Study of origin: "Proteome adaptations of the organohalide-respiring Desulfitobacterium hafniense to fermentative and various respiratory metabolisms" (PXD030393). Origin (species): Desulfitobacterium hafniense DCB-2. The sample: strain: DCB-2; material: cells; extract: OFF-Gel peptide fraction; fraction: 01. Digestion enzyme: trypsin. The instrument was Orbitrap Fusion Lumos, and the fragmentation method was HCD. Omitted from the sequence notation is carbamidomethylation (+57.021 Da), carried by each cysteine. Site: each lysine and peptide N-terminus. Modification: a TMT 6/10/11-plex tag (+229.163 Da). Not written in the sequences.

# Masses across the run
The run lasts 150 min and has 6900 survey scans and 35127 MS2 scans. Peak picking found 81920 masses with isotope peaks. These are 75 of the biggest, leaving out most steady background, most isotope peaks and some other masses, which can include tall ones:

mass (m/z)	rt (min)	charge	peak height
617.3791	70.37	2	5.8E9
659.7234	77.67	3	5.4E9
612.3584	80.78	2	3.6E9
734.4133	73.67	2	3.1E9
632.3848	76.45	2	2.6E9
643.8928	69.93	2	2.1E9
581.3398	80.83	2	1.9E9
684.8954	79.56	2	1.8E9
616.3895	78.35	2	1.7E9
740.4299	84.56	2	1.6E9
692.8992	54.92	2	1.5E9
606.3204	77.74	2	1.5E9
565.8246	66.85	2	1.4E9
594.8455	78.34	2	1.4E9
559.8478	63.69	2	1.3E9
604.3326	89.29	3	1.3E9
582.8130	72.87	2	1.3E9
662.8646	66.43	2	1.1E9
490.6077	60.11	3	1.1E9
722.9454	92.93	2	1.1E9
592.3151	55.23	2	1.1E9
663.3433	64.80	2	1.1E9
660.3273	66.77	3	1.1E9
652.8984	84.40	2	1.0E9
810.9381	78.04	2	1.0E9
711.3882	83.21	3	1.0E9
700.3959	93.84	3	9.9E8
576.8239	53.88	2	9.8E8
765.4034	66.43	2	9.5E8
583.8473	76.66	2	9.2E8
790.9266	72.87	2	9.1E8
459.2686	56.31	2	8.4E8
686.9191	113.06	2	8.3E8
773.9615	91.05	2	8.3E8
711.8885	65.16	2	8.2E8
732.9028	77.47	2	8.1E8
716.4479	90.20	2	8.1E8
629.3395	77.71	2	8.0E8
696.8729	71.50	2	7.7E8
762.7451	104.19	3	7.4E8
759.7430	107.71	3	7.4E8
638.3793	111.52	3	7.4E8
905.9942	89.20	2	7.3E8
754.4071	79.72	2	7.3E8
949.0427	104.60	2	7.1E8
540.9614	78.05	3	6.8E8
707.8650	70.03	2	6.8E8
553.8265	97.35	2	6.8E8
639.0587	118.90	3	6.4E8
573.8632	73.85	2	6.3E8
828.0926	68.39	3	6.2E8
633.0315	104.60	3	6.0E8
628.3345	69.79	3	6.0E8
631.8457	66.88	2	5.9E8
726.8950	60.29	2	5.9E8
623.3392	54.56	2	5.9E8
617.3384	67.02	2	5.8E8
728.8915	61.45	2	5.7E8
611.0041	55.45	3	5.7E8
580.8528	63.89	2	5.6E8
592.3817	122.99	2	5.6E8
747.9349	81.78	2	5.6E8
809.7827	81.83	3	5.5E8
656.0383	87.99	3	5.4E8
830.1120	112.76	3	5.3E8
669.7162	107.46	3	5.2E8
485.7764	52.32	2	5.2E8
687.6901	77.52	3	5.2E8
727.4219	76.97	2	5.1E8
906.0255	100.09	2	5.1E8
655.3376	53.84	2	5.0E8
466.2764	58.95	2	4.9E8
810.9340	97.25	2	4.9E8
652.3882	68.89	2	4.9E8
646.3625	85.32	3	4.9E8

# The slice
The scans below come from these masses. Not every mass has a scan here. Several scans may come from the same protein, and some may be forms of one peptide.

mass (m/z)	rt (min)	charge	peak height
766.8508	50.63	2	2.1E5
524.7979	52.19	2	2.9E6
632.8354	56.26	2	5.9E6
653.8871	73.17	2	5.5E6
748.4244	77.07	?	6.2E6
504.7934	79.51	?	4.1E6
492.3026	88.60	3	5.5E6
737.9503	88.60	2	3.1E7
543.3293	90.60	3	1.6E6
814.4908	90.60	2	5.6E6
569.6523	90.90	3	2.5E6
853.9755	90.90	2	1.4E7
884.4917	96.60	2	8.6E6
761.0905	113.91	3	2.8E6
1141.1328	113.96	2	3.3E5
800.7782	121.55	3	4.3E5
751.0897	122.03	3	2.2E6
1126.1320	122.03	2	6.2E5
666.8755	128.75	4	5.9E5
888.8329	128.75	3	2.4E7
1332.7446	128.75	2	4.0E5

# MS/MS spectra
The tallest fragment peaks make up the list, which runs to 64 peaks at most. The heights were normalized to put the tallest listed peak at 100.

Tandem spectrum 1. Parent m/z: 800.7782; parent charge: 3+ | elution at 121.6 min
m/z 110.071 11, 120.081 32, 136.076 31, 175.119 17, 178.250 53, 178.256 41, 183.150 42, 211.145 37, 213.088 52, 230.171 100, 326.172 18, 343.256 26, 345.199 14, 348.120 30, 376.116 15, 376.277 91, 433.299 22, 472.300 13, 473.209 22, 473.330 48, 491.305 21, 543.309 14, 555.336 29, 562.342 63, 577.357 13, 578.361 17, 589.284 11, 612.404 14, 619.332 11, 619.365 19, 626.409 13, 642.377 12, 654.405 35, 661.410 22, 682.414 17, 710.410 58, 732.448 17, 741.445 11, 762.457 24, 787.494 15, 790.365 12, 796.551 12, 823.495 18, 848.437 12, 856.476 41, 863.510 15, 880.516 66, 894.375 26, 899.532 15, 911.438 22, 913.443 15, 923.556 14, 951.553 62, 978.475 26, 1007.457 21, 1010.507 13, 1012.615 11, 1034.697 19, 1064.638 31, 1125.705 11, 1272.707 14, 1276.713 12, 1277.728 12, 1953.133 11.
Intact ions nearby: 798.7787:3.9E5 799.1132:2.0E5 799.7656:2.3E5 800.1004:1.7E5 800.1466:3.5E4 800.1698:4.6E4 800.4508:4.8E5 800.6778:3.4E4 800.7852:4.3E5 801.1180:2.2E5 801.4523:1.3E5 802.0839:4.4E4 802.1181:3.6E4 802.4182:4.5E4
Putative IDs: {"IYGFIGALPDIM[Oxidation]TTVADK picked at isotope +1": "90%"}
Peaks accounted for: y1 at 376.277 | y2 at 491.305 | y3 at 562.342 | y4 at 661.410 | y5 at 762.457 | y6 at 863.510 | b1 at 343.256 | b4 at 710.410 | b5 at 823.495 | b6 at 880.516 | b7 at 951.553 | b8 at 1064.638 | b10 at 1276.713 | a4 at 682.414 | a7 at 923.556 | LPD internal at 326.172 | PDIM[Oxidation] internal at 473.209 | imm. F at 120.081 | imm. Y at 136.076 | intact tag at 230.171

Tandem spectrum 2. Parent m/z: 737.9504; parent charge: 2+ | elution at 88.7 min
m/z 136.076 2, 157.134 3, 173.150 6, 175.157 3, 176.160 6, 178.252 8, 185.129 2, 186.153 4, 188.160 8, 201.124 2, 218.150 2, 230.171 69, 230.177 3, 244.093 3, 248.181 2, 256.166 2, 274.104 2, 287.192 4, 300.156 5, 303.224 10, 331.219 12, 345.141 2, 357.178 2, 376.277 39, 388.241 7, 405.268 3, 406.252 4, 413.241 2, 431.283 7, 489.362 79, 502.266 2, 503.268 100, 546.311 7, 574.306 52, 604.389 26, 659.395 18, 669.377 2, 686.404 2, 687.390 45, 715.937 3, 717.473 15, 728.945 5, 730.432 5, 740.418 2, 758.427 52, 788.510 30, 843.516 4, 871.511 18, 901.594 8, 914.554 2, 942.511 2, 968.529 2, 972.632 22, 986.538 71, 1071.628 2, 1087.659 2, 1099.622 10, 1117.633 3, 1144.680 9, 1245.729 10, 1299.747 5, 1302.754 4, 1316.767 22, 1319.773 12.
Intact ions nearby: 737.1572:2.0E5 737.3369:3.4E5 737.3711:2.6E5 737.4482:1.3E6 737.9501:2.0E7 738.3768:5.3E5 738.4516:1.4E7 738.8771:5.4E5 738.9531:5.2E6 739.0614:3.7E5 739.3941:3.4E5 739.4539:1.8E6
Putative IDs: {"TGDAIAIDIK": "99%"}
Peaks accounted for: y1 at 376.277 | y2 at 489.362 | y3 at 604.389 | y4 at 717.473 | y5 at 788.510 | y6 at 901.594 | y7 at 972.632 | y8 at 1087.659 | y9 at 1144.680 | b1 at 331.219 | b2 at 388.241 | b3 at 503.268 | b4 at 574.306 | b5 at 687.390 | b6 at 758.427 | b7 at 871.511 | b8 at 986.538 | b9 at 1099.622 | b5-H2O at 669.377 | b6-H2O at 740.418 | b8-H2O at 968.529 | a1 at 303.224 | a4 at 546.311 | a5 at 659.395 | a6 at 730.432 | a7 at 843.516 | a9 at 1071.628 | p-H2O++ at 728.945 | AI-CO internal at 157.134 | AI internal at 185.129 | GDA internal at 244.093 | AIA internal at 256.166 | DAI internal at 300.156 | GDAI internal at 357.178 | IAID internal at 413.241 | intact tag at 230.171

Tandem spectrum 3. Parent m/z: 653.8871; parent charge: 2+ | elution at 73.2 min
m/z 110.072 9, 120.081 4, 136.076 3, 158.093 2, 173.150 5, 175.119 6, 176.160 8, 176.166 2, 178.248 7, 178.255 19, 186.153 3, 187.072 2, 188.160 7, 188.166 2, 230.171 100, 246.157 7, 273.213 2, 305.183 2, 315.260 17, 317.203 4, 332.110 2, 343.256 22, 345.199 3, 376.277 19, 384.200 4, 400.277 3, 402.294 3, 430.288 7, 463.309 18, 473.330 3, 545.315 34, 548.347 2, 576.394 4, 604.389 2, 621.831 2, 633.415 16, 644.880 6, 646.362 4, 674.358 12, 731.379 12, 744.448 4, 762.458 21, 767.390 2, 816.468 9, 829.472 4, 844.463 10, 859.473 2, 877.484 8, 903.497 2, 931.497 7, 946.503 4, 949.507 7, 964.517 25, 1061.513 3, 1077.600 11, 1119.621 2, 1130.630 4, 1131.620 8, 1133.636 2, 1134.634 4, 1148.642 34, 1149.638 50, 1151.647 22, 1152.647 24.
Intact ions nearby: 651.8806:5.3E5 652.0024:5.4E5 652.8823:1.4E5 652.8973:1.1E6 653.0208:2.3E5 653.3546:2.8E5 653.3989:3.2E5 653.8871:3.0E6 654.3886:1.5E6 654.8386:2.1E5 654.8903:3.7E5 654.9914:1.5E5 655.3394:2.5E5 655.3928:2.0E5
Putative IDs: {"LSDEGLSK": "99%"}
Peaks accounted for: y1 at 376.277 | y2 at 463.309 | y3 at 576.394 | y4 at 633.415 | y5 at 762.458 | y6 at 877.484 | y7 at 964.517 | b1 at 343.256 | b2 at 430.288 | b3 at 545.315 | b4 at 674.358 | b5 at 731.379 | b6 at 844.463 | b7 at 931.497 | y5-H2O at 744.448 | y6-H2O at 859.473 | y7-H2O at 946.503 | a1 at 315.260 | a2 at 402.294 | a4 at 646.362 | a6 at 816.468 | a7 at 903.497 | p-H2O++ at 644.880 | SDE internal at 332.110 | intact tag at 230.171

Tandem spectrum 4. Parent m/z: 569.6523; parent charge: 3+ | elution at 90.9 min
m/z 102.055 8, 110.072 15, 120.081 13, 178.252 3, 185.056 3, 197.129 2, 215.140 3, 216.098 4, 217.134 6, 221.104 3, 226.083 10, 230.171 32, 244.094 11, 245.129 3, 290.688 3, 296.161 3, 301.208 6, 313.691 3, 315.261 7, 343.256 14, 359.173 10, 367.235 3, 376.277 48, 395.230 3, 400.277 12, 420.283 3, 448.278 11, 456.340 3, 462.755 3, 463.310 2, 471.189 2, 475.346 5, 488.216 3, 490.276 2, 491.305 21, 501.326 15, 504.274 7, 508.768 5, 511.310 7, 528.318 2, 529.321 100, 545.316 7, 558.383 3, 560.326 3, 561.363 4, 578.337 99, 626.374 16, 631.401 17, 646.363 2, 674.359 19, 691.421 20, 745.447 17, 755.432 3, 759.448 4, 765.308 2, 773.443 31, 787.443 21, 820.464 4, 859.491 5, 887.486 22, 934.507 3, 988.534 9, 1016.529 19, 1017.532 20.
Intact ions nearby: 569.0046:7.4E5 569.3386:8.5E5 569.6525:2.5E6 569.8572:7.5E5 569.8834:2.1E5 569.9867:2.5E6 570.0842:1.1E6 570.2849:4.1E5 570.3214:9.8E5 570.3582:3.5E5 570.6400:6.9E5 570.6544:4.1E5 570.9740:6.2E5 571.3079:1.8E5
Putative IDs: {"IGEPFNEISDK": "99%"}
Peaks accounted for: y1 at 376.277 | y2 at 491.305 | y3 at 578.337 | y4 at 691.421 | y5 at 820.464 | y6 at 934.507 | b1 at 343.256 | b2 at 400.277 | b3 at 529.321 | b4 at 626.374 | b5 at 773.443 | b6 at 887.486 | b7 at 1016.529 | y3-H2O at 560.326 | b3-H2O at 511.310 | b5-H2O at 755.432 | a1 at 315.261 | a3 at 501.326 | a5 at 745.447 | a6 at 859.491 | a7 at 988.534 | NE-CO internal at 216.098 | PF-CO internal at 217.134 | NE-H2O internal at 226.083 | NE internal at 244.094 | PF internal at 245.129 | PFN internal at 359.173 | EPFN internal at 488.216 | imm. E at 102.055 | imm. F at 120.081 | intact tag at 230.171 | b7 M+1 at 1017.532

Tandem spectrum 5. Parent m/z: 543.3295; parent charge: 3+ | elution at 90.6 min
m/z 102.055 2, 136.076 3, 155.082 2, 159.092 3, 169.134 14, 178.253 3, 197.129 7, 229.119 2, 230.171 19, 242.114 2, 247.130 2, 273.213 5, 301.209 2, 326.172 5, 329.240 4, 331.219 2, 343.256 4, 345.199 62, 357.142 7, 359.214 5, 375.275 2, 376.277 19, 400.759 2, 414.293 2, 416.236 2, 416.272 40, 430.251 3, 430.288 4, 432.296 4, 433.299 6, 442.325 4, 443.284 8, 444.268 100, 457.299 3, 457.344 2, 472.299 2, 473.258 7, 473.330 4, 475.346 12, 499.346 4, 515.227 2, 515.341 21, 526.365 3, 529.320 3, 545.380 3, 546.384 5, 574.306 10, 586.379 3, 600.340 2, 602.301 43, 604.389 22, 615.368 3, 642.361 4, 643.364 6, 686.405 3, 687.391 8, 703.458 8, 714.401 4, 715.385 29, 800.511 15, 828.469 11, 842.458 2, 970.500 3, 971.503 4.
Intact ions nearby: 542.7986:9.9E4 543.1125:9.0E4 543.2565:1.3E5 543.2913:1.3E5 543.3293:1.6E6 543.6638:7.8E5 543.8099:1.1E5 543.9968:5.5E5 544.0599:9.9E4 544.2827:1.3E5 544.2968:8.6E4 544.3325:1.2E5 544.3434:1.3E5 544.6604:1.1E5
Putative IDs: {"ENEIIPVEVK": "99%"}
Peaks accounted for: y1 at 376.277 | y2 at 475.346 | y3 at 604.389 | y4 at 703.458 | y5 at 800.511 | y5++ at 400.759 | y6++ at 457.299 | b1 at 359.214 | b2 at 473.258 | b3 at 602.301 | b4 at 715.385 | b5 at 828.469 | y3-H2O at 586.379 | a1 at 331.219 | a3 at 574.306 | a4 at 687.391 | PVE internal at 326.172 | imm. E at 102.055 | intact tag at 230.171

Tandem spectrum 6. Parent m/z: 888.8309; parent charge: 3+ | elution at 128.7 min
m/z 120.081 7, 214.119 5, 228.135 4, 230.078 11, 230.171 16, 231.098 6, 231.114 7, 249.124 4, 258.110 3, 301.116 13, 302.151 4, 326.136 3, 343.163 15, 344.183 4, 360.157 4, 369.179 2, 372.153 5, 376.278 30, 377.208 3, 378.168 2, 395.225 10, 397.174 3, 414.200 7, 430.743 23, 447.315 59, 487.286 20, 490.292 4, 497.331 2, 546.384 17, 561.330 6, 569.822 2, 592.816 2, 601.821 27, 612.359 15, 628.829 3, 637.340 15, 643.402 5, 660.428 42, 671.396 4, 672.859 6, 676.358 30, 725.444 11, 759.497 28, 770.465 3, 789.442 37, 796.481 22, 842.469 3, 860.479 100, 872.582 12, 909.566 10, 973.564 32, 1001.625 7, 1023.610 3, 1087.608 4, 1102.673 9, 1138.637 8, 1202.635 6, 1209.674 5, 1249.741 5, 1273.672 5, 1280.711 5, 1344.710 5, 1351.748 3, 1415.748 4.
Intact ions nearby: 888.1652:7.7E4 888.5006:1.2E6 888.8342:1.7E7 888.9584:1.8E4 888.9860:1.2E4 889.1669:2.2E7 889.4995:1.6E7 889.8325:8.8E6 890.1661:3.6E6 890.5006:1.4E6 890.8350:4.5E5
Putative IDs: {"M[Oxidation]LADLAINDAAAFTELVNVAK": "99%"}
Peaks accounted for: y1 at 376.278 | y2 at 447.315 | y3 at 546.384 | y4 at 660.428 | y5 at 759.497 | y6 at 872.582 | y7 at 1001.625 | y8 at 1102.673 | y9 at 1249.741 | b1 at 377.208 | b2 at 490.292 | b3 at 561.330 | b4 at 676.358 | b5 at 789.442 | b6 at 860.479 | b7 at 973.564 | b8 at 1087.608 | b9 at 1202.635 | b10 at 1273.672 | b11 at 1344.710 | b12 at 1415.748 | y4-NH3 at 643.402 | b3-CH4SO at 497.331 | b4-CH4SO at 612.359 | b5-CH4SO at 725.444 | b6-CH4SO at 796.481 | b6-H2O at 842.469 | b7-CH4SO at 909.566 | b8-CH4SO at 1023.610 | b9-CH4SO at 1138.637 | b10-CH4SO at 1209.674 | b11-CH4SO at 1280.711 | b12-CH4SO at 1351.748 | VN internal at 214.119 | IN internal at 228.135 | ND internal at 230.078 | TE internal at 231.098 | FT-H2O internal at 231.114 | FT internal at 249.124 | DAA internal at 258.110 | NDA internal at 301.116 | IND internal at 343.163 | TEL internal at 344.183 | FTE-H2O internal at 360.157 | NDAA internal at 372.153 | FTE internal at 378.168 | AIND internal at 414.200 | imm. F at 120.081 | intact tag at 230.171

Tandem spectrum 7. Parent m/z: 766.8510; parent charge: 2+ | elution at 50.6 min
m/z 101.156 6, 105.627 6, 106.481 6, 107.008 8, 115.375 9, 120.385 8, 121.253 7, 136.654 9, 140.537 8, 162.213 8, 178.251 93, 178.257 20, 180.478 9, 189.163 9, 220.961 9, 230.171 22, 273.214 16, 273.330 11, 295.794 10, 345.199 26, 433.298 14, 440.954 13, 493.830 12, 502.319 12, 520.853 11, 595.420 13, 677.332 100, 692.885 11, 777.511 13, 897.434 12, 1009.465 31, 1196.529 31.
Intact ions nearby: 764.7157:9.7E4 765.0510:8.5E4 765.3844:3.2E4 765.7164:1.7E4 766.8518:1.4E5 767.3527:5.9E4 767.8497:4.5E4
Putative IDs: unknown

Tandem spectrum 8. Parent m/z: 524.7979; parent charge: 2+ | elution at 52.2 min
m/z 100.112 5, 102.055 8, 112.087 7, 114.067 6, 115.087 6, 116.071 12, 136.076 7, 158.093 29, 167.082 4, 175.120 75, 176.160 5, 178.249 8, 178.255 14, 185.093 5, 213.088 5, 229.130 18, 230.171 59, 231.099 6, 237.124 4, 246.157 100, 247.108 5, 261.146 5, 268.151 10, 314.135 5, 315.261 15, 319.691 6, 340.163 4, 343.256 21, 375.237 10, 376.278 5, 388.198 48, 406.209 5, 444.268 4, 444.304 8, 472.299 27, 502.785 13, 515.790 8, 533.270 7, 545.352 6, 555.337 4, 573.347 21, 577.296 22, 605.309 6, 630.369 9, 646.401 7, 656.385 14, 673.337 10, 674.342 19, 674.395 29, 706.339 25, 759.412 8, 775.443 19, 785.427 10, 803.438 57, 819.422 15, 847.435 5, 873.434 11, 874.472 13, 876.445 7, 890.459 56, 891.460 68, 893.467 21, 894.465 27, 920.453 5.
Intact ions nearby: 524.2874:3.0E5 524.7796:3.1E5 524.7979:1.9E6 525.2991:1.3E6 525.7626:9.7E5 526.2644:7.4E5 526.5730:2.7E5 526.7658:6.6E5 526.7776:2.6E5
Putative IDs: none found

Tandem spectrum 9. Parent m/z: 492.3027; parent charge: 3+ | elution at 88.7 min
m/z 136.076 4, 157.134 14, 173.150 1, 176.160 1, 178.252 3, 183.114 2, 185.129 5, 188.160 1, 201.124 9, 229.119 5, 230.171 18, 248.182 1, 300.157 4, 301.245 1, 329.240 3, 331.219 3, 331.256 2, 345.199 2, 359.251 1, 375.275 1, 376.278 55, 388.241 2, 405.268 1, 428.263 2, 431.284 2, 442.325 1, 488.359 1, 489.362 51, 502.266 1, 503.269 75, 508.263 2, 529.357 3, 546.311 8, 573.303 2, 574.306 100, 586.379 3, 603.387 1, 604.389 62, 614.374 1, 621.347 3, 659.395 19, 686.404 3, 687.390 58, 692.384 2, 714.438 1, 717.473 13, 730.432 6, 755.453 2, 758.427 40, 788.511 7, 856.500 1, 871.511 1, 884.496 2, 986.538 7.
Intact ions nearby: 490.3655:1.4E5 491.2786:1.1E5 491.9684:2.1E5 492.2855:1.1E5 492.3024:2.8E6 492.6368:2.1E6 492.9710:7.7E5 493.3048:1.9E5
The same neutral mass as scan 2, at another charge and at about the same time. Shared peaks include that scan's b6, b7, b8, y1, y2, y3, y4 and y5.
Putative IDs: {"TGDAIAIDIK": "99%"}
Peaks accounted for: y1 at 376.278 | y2 at 489.362 | y3 at 604.389 | y4 at 717.473 | y5 at 788.511 | b1 at 331.219 | b2 at 388.241 | b3 at 503.269 | b4 at 574.306 | b5 at 687.390 | b6 at 758.427 | b7 at 871.511 | b8 at 986.538 | y1-NH3 at 359.251 | y3-H2O at 586.379 | a4 at 546.311 | a5 at 659.395 | a6 at 730.432 | AI-CO internal at 157.134 | AI internal at 185.129 | ID-CO internal at 201.124 | ID internal at 229.119 | DAI internal at 300.157 | intact tag at 230.171

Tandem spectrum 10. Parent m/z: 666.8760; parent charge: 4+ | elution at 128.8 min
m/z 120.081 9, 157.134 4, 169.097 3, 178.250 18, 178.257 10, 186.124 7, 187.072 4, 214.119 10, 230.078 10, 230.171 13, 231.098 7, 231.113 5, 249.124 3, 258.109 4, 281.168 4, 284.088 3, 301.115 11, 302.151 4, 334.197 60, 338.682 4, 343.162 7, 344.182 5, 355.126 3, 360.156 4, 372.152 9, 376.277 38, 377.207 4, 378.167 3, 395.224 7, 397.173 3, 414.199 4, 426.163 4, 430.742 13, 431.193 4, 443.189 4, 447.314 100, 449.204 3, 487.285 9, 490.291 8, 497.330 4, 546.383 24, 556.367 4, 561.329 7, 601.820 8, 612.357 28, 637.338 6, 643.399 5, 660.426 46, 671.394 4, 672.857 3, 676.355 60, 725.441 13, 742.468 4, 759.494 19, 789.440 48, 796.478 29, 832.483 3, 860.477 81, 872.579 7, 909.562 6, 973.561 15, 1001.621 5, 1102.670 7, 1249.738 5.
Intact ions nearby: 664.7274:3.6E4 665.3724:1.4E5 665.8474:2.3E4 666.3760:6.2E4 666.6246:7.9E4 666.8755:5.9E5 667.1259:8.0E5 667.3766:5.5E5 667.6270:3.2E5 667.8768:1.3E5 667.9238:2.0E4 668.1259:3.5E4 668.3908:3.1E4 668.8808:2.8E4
Same neutral mass as scan 6, at another charge and at about the same time. Recurring here: that scan's y2, y3, y4, y5, y6, y7, y8 and y9.
Putative IDs: {"M[Oxidation]LADLAINDAAAFTELVNVAK": "99%"}
Peaks accounted for: y1 at 376.277 | y2 at 447.314 | y3 at 546.383 | y4 at 660.426 | y5 at 759.494 | y6 at 872.579 | y7 at 1001.621 | y8 at 1102.670 | y9 at 1249.738 | b1 at 377.207 | b2 at 490.291 | b3 at 561.329 | b4 at 676.355 | b5 at 789.440 | b6 at 860.477 | b7 at 973.561 | y4-NH3 at 643.399 | y5-NH3 at 742.468 | b3-CH4SO at 497.330 | b4-CH4SO at 612.357 | b5-CH4SO at 725.441 | b6-CH4SO at 796.478 | b7-CH4SO at 909.562 | a6 at 832.483 | VN-CO internal at 186.124 | AD internal at 187.072 | VN internal at 214.119 | ND internal at 230.078 | TE internal at 231.098 | FT-H2O internal at 231.113 | FT internal at 249.124 | DAA internal at 258.109 | NDA internal at 301.115 | IND internal at 343.162 | TEL internal at 344.182 | FTE-H2O internal at 360.156 | NDAA internal at 372.152 | FTE internal at 378.167 | AIND internal at 414.199 | AFTE internal at 449.204 | imm. F at 120.081 | intact tag at 230.171

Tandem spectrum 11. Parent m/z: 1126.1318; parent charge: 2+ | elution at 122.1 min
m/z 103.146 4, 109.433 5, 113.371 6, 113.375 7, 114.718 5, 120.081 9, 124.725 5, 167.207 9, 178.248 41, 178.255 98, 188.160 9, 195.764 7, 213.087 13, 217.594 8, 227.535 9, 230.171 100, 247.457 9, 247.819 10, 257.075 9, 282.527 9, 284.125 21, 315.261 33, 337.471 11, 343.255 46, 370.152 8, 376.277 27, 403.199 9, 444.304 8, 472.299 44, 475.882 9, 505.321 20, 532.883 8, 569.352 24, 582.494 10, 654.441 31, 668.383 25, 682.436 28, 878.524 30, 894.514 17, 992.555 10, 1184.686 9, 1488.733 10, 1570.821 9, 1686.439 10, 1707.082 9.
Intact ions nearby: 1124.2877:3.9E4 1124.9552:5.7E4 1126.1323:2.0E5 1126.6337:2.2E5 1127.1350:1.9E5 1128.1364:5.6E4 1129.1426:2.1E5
Putative IDs: {"IEPIPDAFFNPLYEK": "99%"}
Peaks accounted for: y1 at 376.277 | y2 at 505.321 | y3 at 668.383 | y5 at 878.524 | b1 at 343.255 | b2 at 472.299 | b3 at 569.352 | b4 at 682.436 | b6 at 894.514 | a1 at 315.261 | a2 at 444.304 | a4 at 654.441 | PDA internal at 284.125 | imm. F at 120.081 | intact tag at 230.171

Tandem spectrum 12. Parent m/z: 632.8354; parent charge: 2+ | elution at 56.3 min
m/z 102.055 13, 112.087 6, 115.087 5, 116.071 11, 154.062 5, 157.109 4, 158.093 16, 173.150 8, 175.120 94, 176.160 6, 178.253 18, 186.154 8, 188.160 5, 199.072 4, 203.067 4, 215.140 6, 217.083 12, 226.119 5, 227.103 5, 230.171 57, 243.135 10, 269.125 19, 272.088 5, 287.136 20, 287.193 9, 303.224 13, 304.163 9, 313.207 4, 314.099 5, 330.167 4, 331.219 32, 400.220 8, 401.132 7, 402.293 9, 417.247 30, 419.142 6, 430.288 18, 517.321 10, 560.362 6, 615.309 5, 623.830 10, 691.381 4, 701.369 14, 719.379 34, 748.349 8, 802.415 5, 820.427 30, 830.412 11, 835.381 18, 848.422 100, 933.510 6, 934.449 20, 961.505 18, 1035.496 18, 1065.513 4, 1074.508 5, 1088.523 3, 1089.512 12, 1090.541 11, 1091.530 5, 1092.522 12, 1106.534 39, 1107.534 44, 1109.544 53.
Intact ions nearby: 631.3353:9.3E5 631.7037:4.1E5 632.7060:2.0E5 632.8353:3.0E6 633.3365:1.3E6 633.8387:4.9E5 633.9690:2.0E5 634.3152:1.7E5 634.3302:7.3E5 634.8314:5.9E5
Putative IDs: {"TVSDSEIER": "99%"}
Peaks accounted for: y1 at 175.120 | y2 at 304.163 | y3 at 417.247 | y6 at 748.349 | y7 at 835.381 | y8 at 934.449 | b1 at 331.219 | b2 at 430.288 | b3 at 517.321 | b5 at 719.379 | b6 at 848.422 | b7 at 961.505 | b8 at 1090.541 | y1-H2O at 157.109 | y1-NH3 at 158.093 | y2-NH3 at 287.136 | y3-NH3 at 400.220 | y5-H2O at 615.309 | b5-H2O at 701.369 | b6-H2O at 830.412 | a1 at 303.224 | a2 at 402.293 | a5 at 691.381 | a6 at 820.427 | a7 at 933.510 | p-H2O++ at 623.830 | SE-H2O internal at 199.072 | SD internal at 203.067 | EI-CO internal at 215.140 | SE internal at 217.083 | EI internal at 243.135 | SEI internal at 330.167 | SDSE internal at 419.142 | imm. E at 102.055 | imm. R-NH3 at 112.087 | intact tag at 230.171

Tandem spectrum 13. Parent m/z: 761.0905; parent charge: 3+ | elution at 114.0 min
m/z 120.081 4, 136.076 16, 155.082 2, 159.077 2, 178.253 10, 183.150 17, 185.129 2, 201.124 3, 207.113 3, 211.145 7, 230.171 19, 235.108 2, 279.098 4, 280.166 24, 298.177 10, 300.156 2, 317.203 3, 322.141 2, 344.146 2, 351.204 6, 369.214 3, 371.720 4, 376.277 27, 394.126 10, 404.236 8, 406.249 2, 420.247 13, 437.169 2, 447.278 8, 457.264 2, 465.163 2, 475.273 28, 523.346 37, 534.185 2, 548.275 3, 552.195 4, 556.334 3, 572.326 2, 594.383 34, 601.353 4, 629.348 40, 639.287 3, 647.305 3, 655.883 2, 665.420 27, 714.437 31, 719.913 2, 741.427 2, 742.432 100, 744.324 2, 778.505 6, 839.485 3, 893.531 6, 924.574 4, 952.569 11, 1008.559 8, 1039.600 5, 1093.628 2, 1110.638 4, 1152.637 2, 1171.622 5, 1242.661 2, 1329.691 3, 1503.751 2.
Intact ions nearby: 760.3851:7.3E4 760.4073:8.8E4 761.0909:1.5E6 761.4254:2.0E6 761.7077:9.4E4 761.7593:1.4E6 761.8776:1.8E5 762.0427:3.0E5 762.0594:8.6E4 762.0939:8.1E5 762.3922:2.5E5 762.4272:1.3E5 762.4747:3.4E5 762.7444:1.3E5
Putative IDs: {"SSAPGLPISAYDDLAAFK": "99%"}
Peaks accounted for: y1 at 376.277 | y2 at 523.346 | y3 at 594.383 | y4 at 665.420 | y5 at 778.505 | y6 at 893.531 | y7 at 1008.559 | y8 at 1171.622 | y9 at 1242.661 | y10 at 1329.691 | b1 at 317.203 | b2 at 404.236 | b3 at 475.273 | b4 at 572.326 | b5 at 629.348 | b6 at 742.432 | b7 at 839.485 | b8 at 952.569 | b9 at 1039.600 | b10 at 1110.638 | b13 at 1503.751 | b3-H2O at 457.264 | a3 at 447.278 | a5 at 601.353 | a6 at 714.437 | a8 at 924.574 | PG internal at 155.082 | SA internal at 159.077 | LP-CO internal at 183.150 | LA internal at 185.129 | IS internal at 201.124 | AY-CO internal at 207.113 | LP internal at 211.145 | AY internal at 235.108 | YD internal at 279.098 | PIS-H2O internal at 280.166 | PIS internal at 298.177 | DLA internal at 300.156 | SAY internal at 322.141 | DDL internal at 344.146 | PISA internal at 369.214 | YDD internal at 394.126 | SAYD internal at 437.169 | AYDD internal at 465.163 | PISAYD internal at 647.305 | imm. F at 120.081 | imm. Y at 136.076 | intact tag at 230.171

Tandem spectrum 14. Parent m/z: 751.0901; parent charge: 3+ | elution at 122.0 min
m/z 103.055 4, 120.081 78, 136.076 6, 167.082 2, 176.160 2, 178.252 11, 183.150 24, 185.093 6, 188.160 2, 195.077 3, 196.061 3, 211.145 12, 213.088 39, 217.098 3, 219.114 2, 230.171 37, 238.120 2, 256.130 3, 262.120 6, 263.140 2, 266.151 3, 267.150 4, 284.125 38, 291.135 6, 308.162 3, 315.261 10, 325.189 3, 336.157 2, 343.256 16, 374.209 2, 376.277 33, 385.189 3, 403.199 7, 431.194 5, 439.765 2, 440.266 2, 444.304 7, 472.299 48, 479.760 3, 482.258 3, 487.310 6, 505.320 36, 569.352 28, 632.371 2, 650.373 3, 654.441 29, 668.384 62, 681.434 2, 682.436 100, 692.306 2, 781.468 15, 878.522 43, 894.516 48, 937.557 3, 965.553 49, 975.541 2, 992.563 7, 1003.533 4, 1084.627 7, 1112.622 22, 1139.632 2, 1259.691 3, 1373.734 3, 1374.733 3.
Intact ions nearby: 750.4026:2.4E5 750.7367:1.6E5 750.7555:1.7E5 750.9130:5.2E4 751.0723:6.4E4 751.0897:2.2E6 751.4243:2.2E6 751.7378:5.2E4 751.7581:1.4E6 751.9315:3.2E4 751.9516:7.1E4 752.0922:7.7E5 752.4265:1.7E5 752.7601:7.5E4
Same neutral mass as scan 11, at another charge and at about the same time. Shared peaks include that scan's b2, b3, b4, b6, y1, y2, y3 and y5.
Putative IDs: {"IEPIPDAFFNPLYEK": "99%"}
Peaks accounted for: y1 at 376.277 | y2 at 505.320 | y3 at 668.384 | y4 at 781.468 | y5 at 878.522 | y5++ at 439.765 | y6 at 992.563 | y7 at 1139.632 | b1 at 343.256 | b2 at 472.299 | b3 at 569.352 | b4 at 682.436 | b6 at 894.516 | b7 at 965.553 | b8 at 1112.622 | b9 at 1259.691 | b10 at 1373.734 | y2-H2O at 487.310 | y3-H2O at 650.373 | y6-NH3 at 975.541 | a1 at 315.261 | a2 at 444.304 | a4 at 654.441 | a7 at 937.557 | a8 at 1084.627 | PI-CO internal at 183.150 | PD-CO internal at 185.093 | PI internal at 211.145 | PD internal at 213.088 | AF internal at 219.114 | FN internal at 262.120 | PDA internal at 284.125 | NPL internal at 325.189 | PLY internal at 374.209 | PDAF internal at 431.194 | PDAFFN internal at 692.306 | imm. F at 120.081 | imm. Y at 136.076 | intact tag at 230.171 | y5++ M+1 at 440.266 | b10 M+1 at 1374.733

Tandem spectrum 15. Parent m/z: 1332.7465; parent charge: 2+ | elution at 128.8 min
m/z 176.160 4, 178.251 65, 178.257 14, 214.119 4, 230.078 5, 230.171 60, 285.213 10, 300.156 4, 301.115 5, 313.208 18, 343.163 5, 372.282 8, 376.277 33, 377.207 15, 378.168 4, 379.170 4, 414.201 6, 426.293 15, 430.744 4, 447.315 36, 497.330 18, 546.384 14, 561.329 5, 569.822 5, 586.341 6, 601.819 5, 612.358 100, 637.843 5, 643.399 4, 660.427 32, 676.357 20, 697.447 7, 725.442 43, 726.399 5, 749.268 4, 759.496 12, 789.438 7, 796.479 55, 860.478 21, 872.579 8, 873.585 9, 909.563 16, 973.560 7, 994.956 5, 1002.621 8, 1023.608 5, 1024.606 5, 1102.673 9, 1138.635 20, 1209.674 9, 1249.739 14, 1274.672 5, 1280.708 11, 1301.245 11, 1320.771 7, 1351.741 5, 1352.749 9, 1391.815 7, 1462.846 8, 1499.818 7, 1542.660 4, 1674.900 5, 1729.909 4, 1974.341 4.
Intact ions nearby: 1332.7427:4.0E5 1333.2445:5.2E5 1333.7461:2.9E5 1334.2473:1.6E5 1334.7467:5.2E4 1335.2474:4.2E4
The same neutral mass as scan 10, at another charge and at about the same time. Shared peaks include scan 10's y1, y2, y3, y4, y5, y6, y8 and y9.
Putative IDs: {"M[Oxidation]LADLAINDAAAFTELVNVAK": "99%"}
Peaks accounted for: y1 at 376.277 | y2 at 447.315 | y3 at 546.384 | y4 at 660.427 | y5 at 759.496 | y6 at 872.579 | y8 at 1102.673 | y9 at 1249.739 | y10 at 1320.771 | y11 at 1391.815 | y12 at 1462.846 | b1 at 377.207 | b3 at 561.329 | b4 at 676.357 | b5 at 789.438 | b6 at 860.478 | b7 at 973.560 | y4-NH3 at 643.399 | y14-NH3 at 1674.900 | b2-CH4SO at 426.293 | b3-CH4SO at 497.330 | b4-CH4SO at 612.358 | b5-CH4SO at 725.442 | b6-CH4SO at 796.479 | b7-CH4SO at 909.563 | b8-CH4SO at 1023.608 | b9-CH4SO at 1138.635 | b10-CH4SO at 1209.674 | b11-CH4SO at 1280.708 | b12-CH4SO at 1351.741 | AAA internal at 214.119 | LAD internal at 300.156 | NDA internal at 301.115 | IND internal at 343.163 | FTE internal at 378.168 | AIND internal at 414.201 | intact tag at 230.171 | y6 M+1 at 873.585 | b8-CH4SO M+1 at 1024.606

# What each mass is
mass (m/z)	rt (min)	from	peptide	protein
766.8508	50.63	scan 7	unknown	-
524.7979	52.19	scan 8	unknown	-
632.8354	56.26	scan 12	TVSDSEIER	DNA 3'-5' helicase (B8FV60)
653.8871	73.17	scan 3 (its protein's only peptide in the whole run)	LSDEGLSK	Glycosyl transferase family 8 (B8G232) (rests on one peptide)
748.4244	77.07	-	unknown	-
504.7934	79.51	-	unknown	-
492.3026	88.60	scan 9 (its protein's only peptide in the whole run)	TGDAIAIDIK	5-carboxymethyl-2-hydroxymuconate Delta-isomerase (B8G018) (rests on one peptide)
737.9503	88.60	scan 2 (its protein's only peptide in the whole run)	TGDAIAIDIK	5-carboxymethyl-2-hydroxymuconate Delta-isomerase (B8G018) (rests on one peptide)
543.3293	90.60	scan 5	ENEIIPVEVK	ATPase (B8FY19)
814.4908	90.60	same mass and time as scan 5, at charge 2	ENEIIPVEVK	ATPase (B8FY19)
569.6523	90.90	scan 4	IGEPFNEISDK	Prokaryotic membrane lipoprotein lipid attachment site profile (B8G0S2)
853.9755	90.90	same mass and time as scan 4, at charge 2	IGEPFNEISDK	Prokaryotic membrane lipoprotein lipid attachment site profile (B8G0S2)
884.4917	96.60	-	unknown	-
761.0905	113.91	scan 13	SSAPGLPISAYDDLAAFK	ATPase (B8FY19)
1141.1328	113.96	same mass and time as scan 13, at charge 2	SSAPGLPISAYDDLAAFK	ATPase (B8FY19)
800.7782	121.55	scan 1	IYGFIGALPDIM[Oxidation]TTVADK picked at isotope +1	DNA 3'-5' helicase (B8FV60)
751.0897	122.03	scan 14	IEPIPDAFFNPLYEK	ATPase (B8FY19)
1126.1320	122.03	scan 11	IEPIPDAFFNPLYEK	ATPase (B8FY19)
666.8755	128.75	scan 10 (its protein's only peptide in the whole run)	M[Oxidation]LADLAINDAAAFTELVNVAK	rplT (rests on one peptide)
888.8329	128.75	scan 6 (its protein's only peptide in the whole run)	M[Oxidation]LADLAINDAAAFTELVNVAK	rplT (rests on one peptide)
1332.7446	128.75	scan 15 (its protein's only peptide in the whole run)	M[Oxidation]LADLAINDAAAFTELVNVAK	rplT (rests on one peptide)

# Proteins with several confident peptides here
- Scans 1 and 12: 2 peptides of DNA 3'-5' helicase (Dhaf_0641, B8FV60). These scans cover residues 138-146 and 263-280 of its 602 residues.
- Scans 5, 11, 13 and 14: 3 peptides of ATPase (Dhaf_0055, B8FY19). These scans cover residues 173-187, 291-308 and 378-387 of its 450 residues.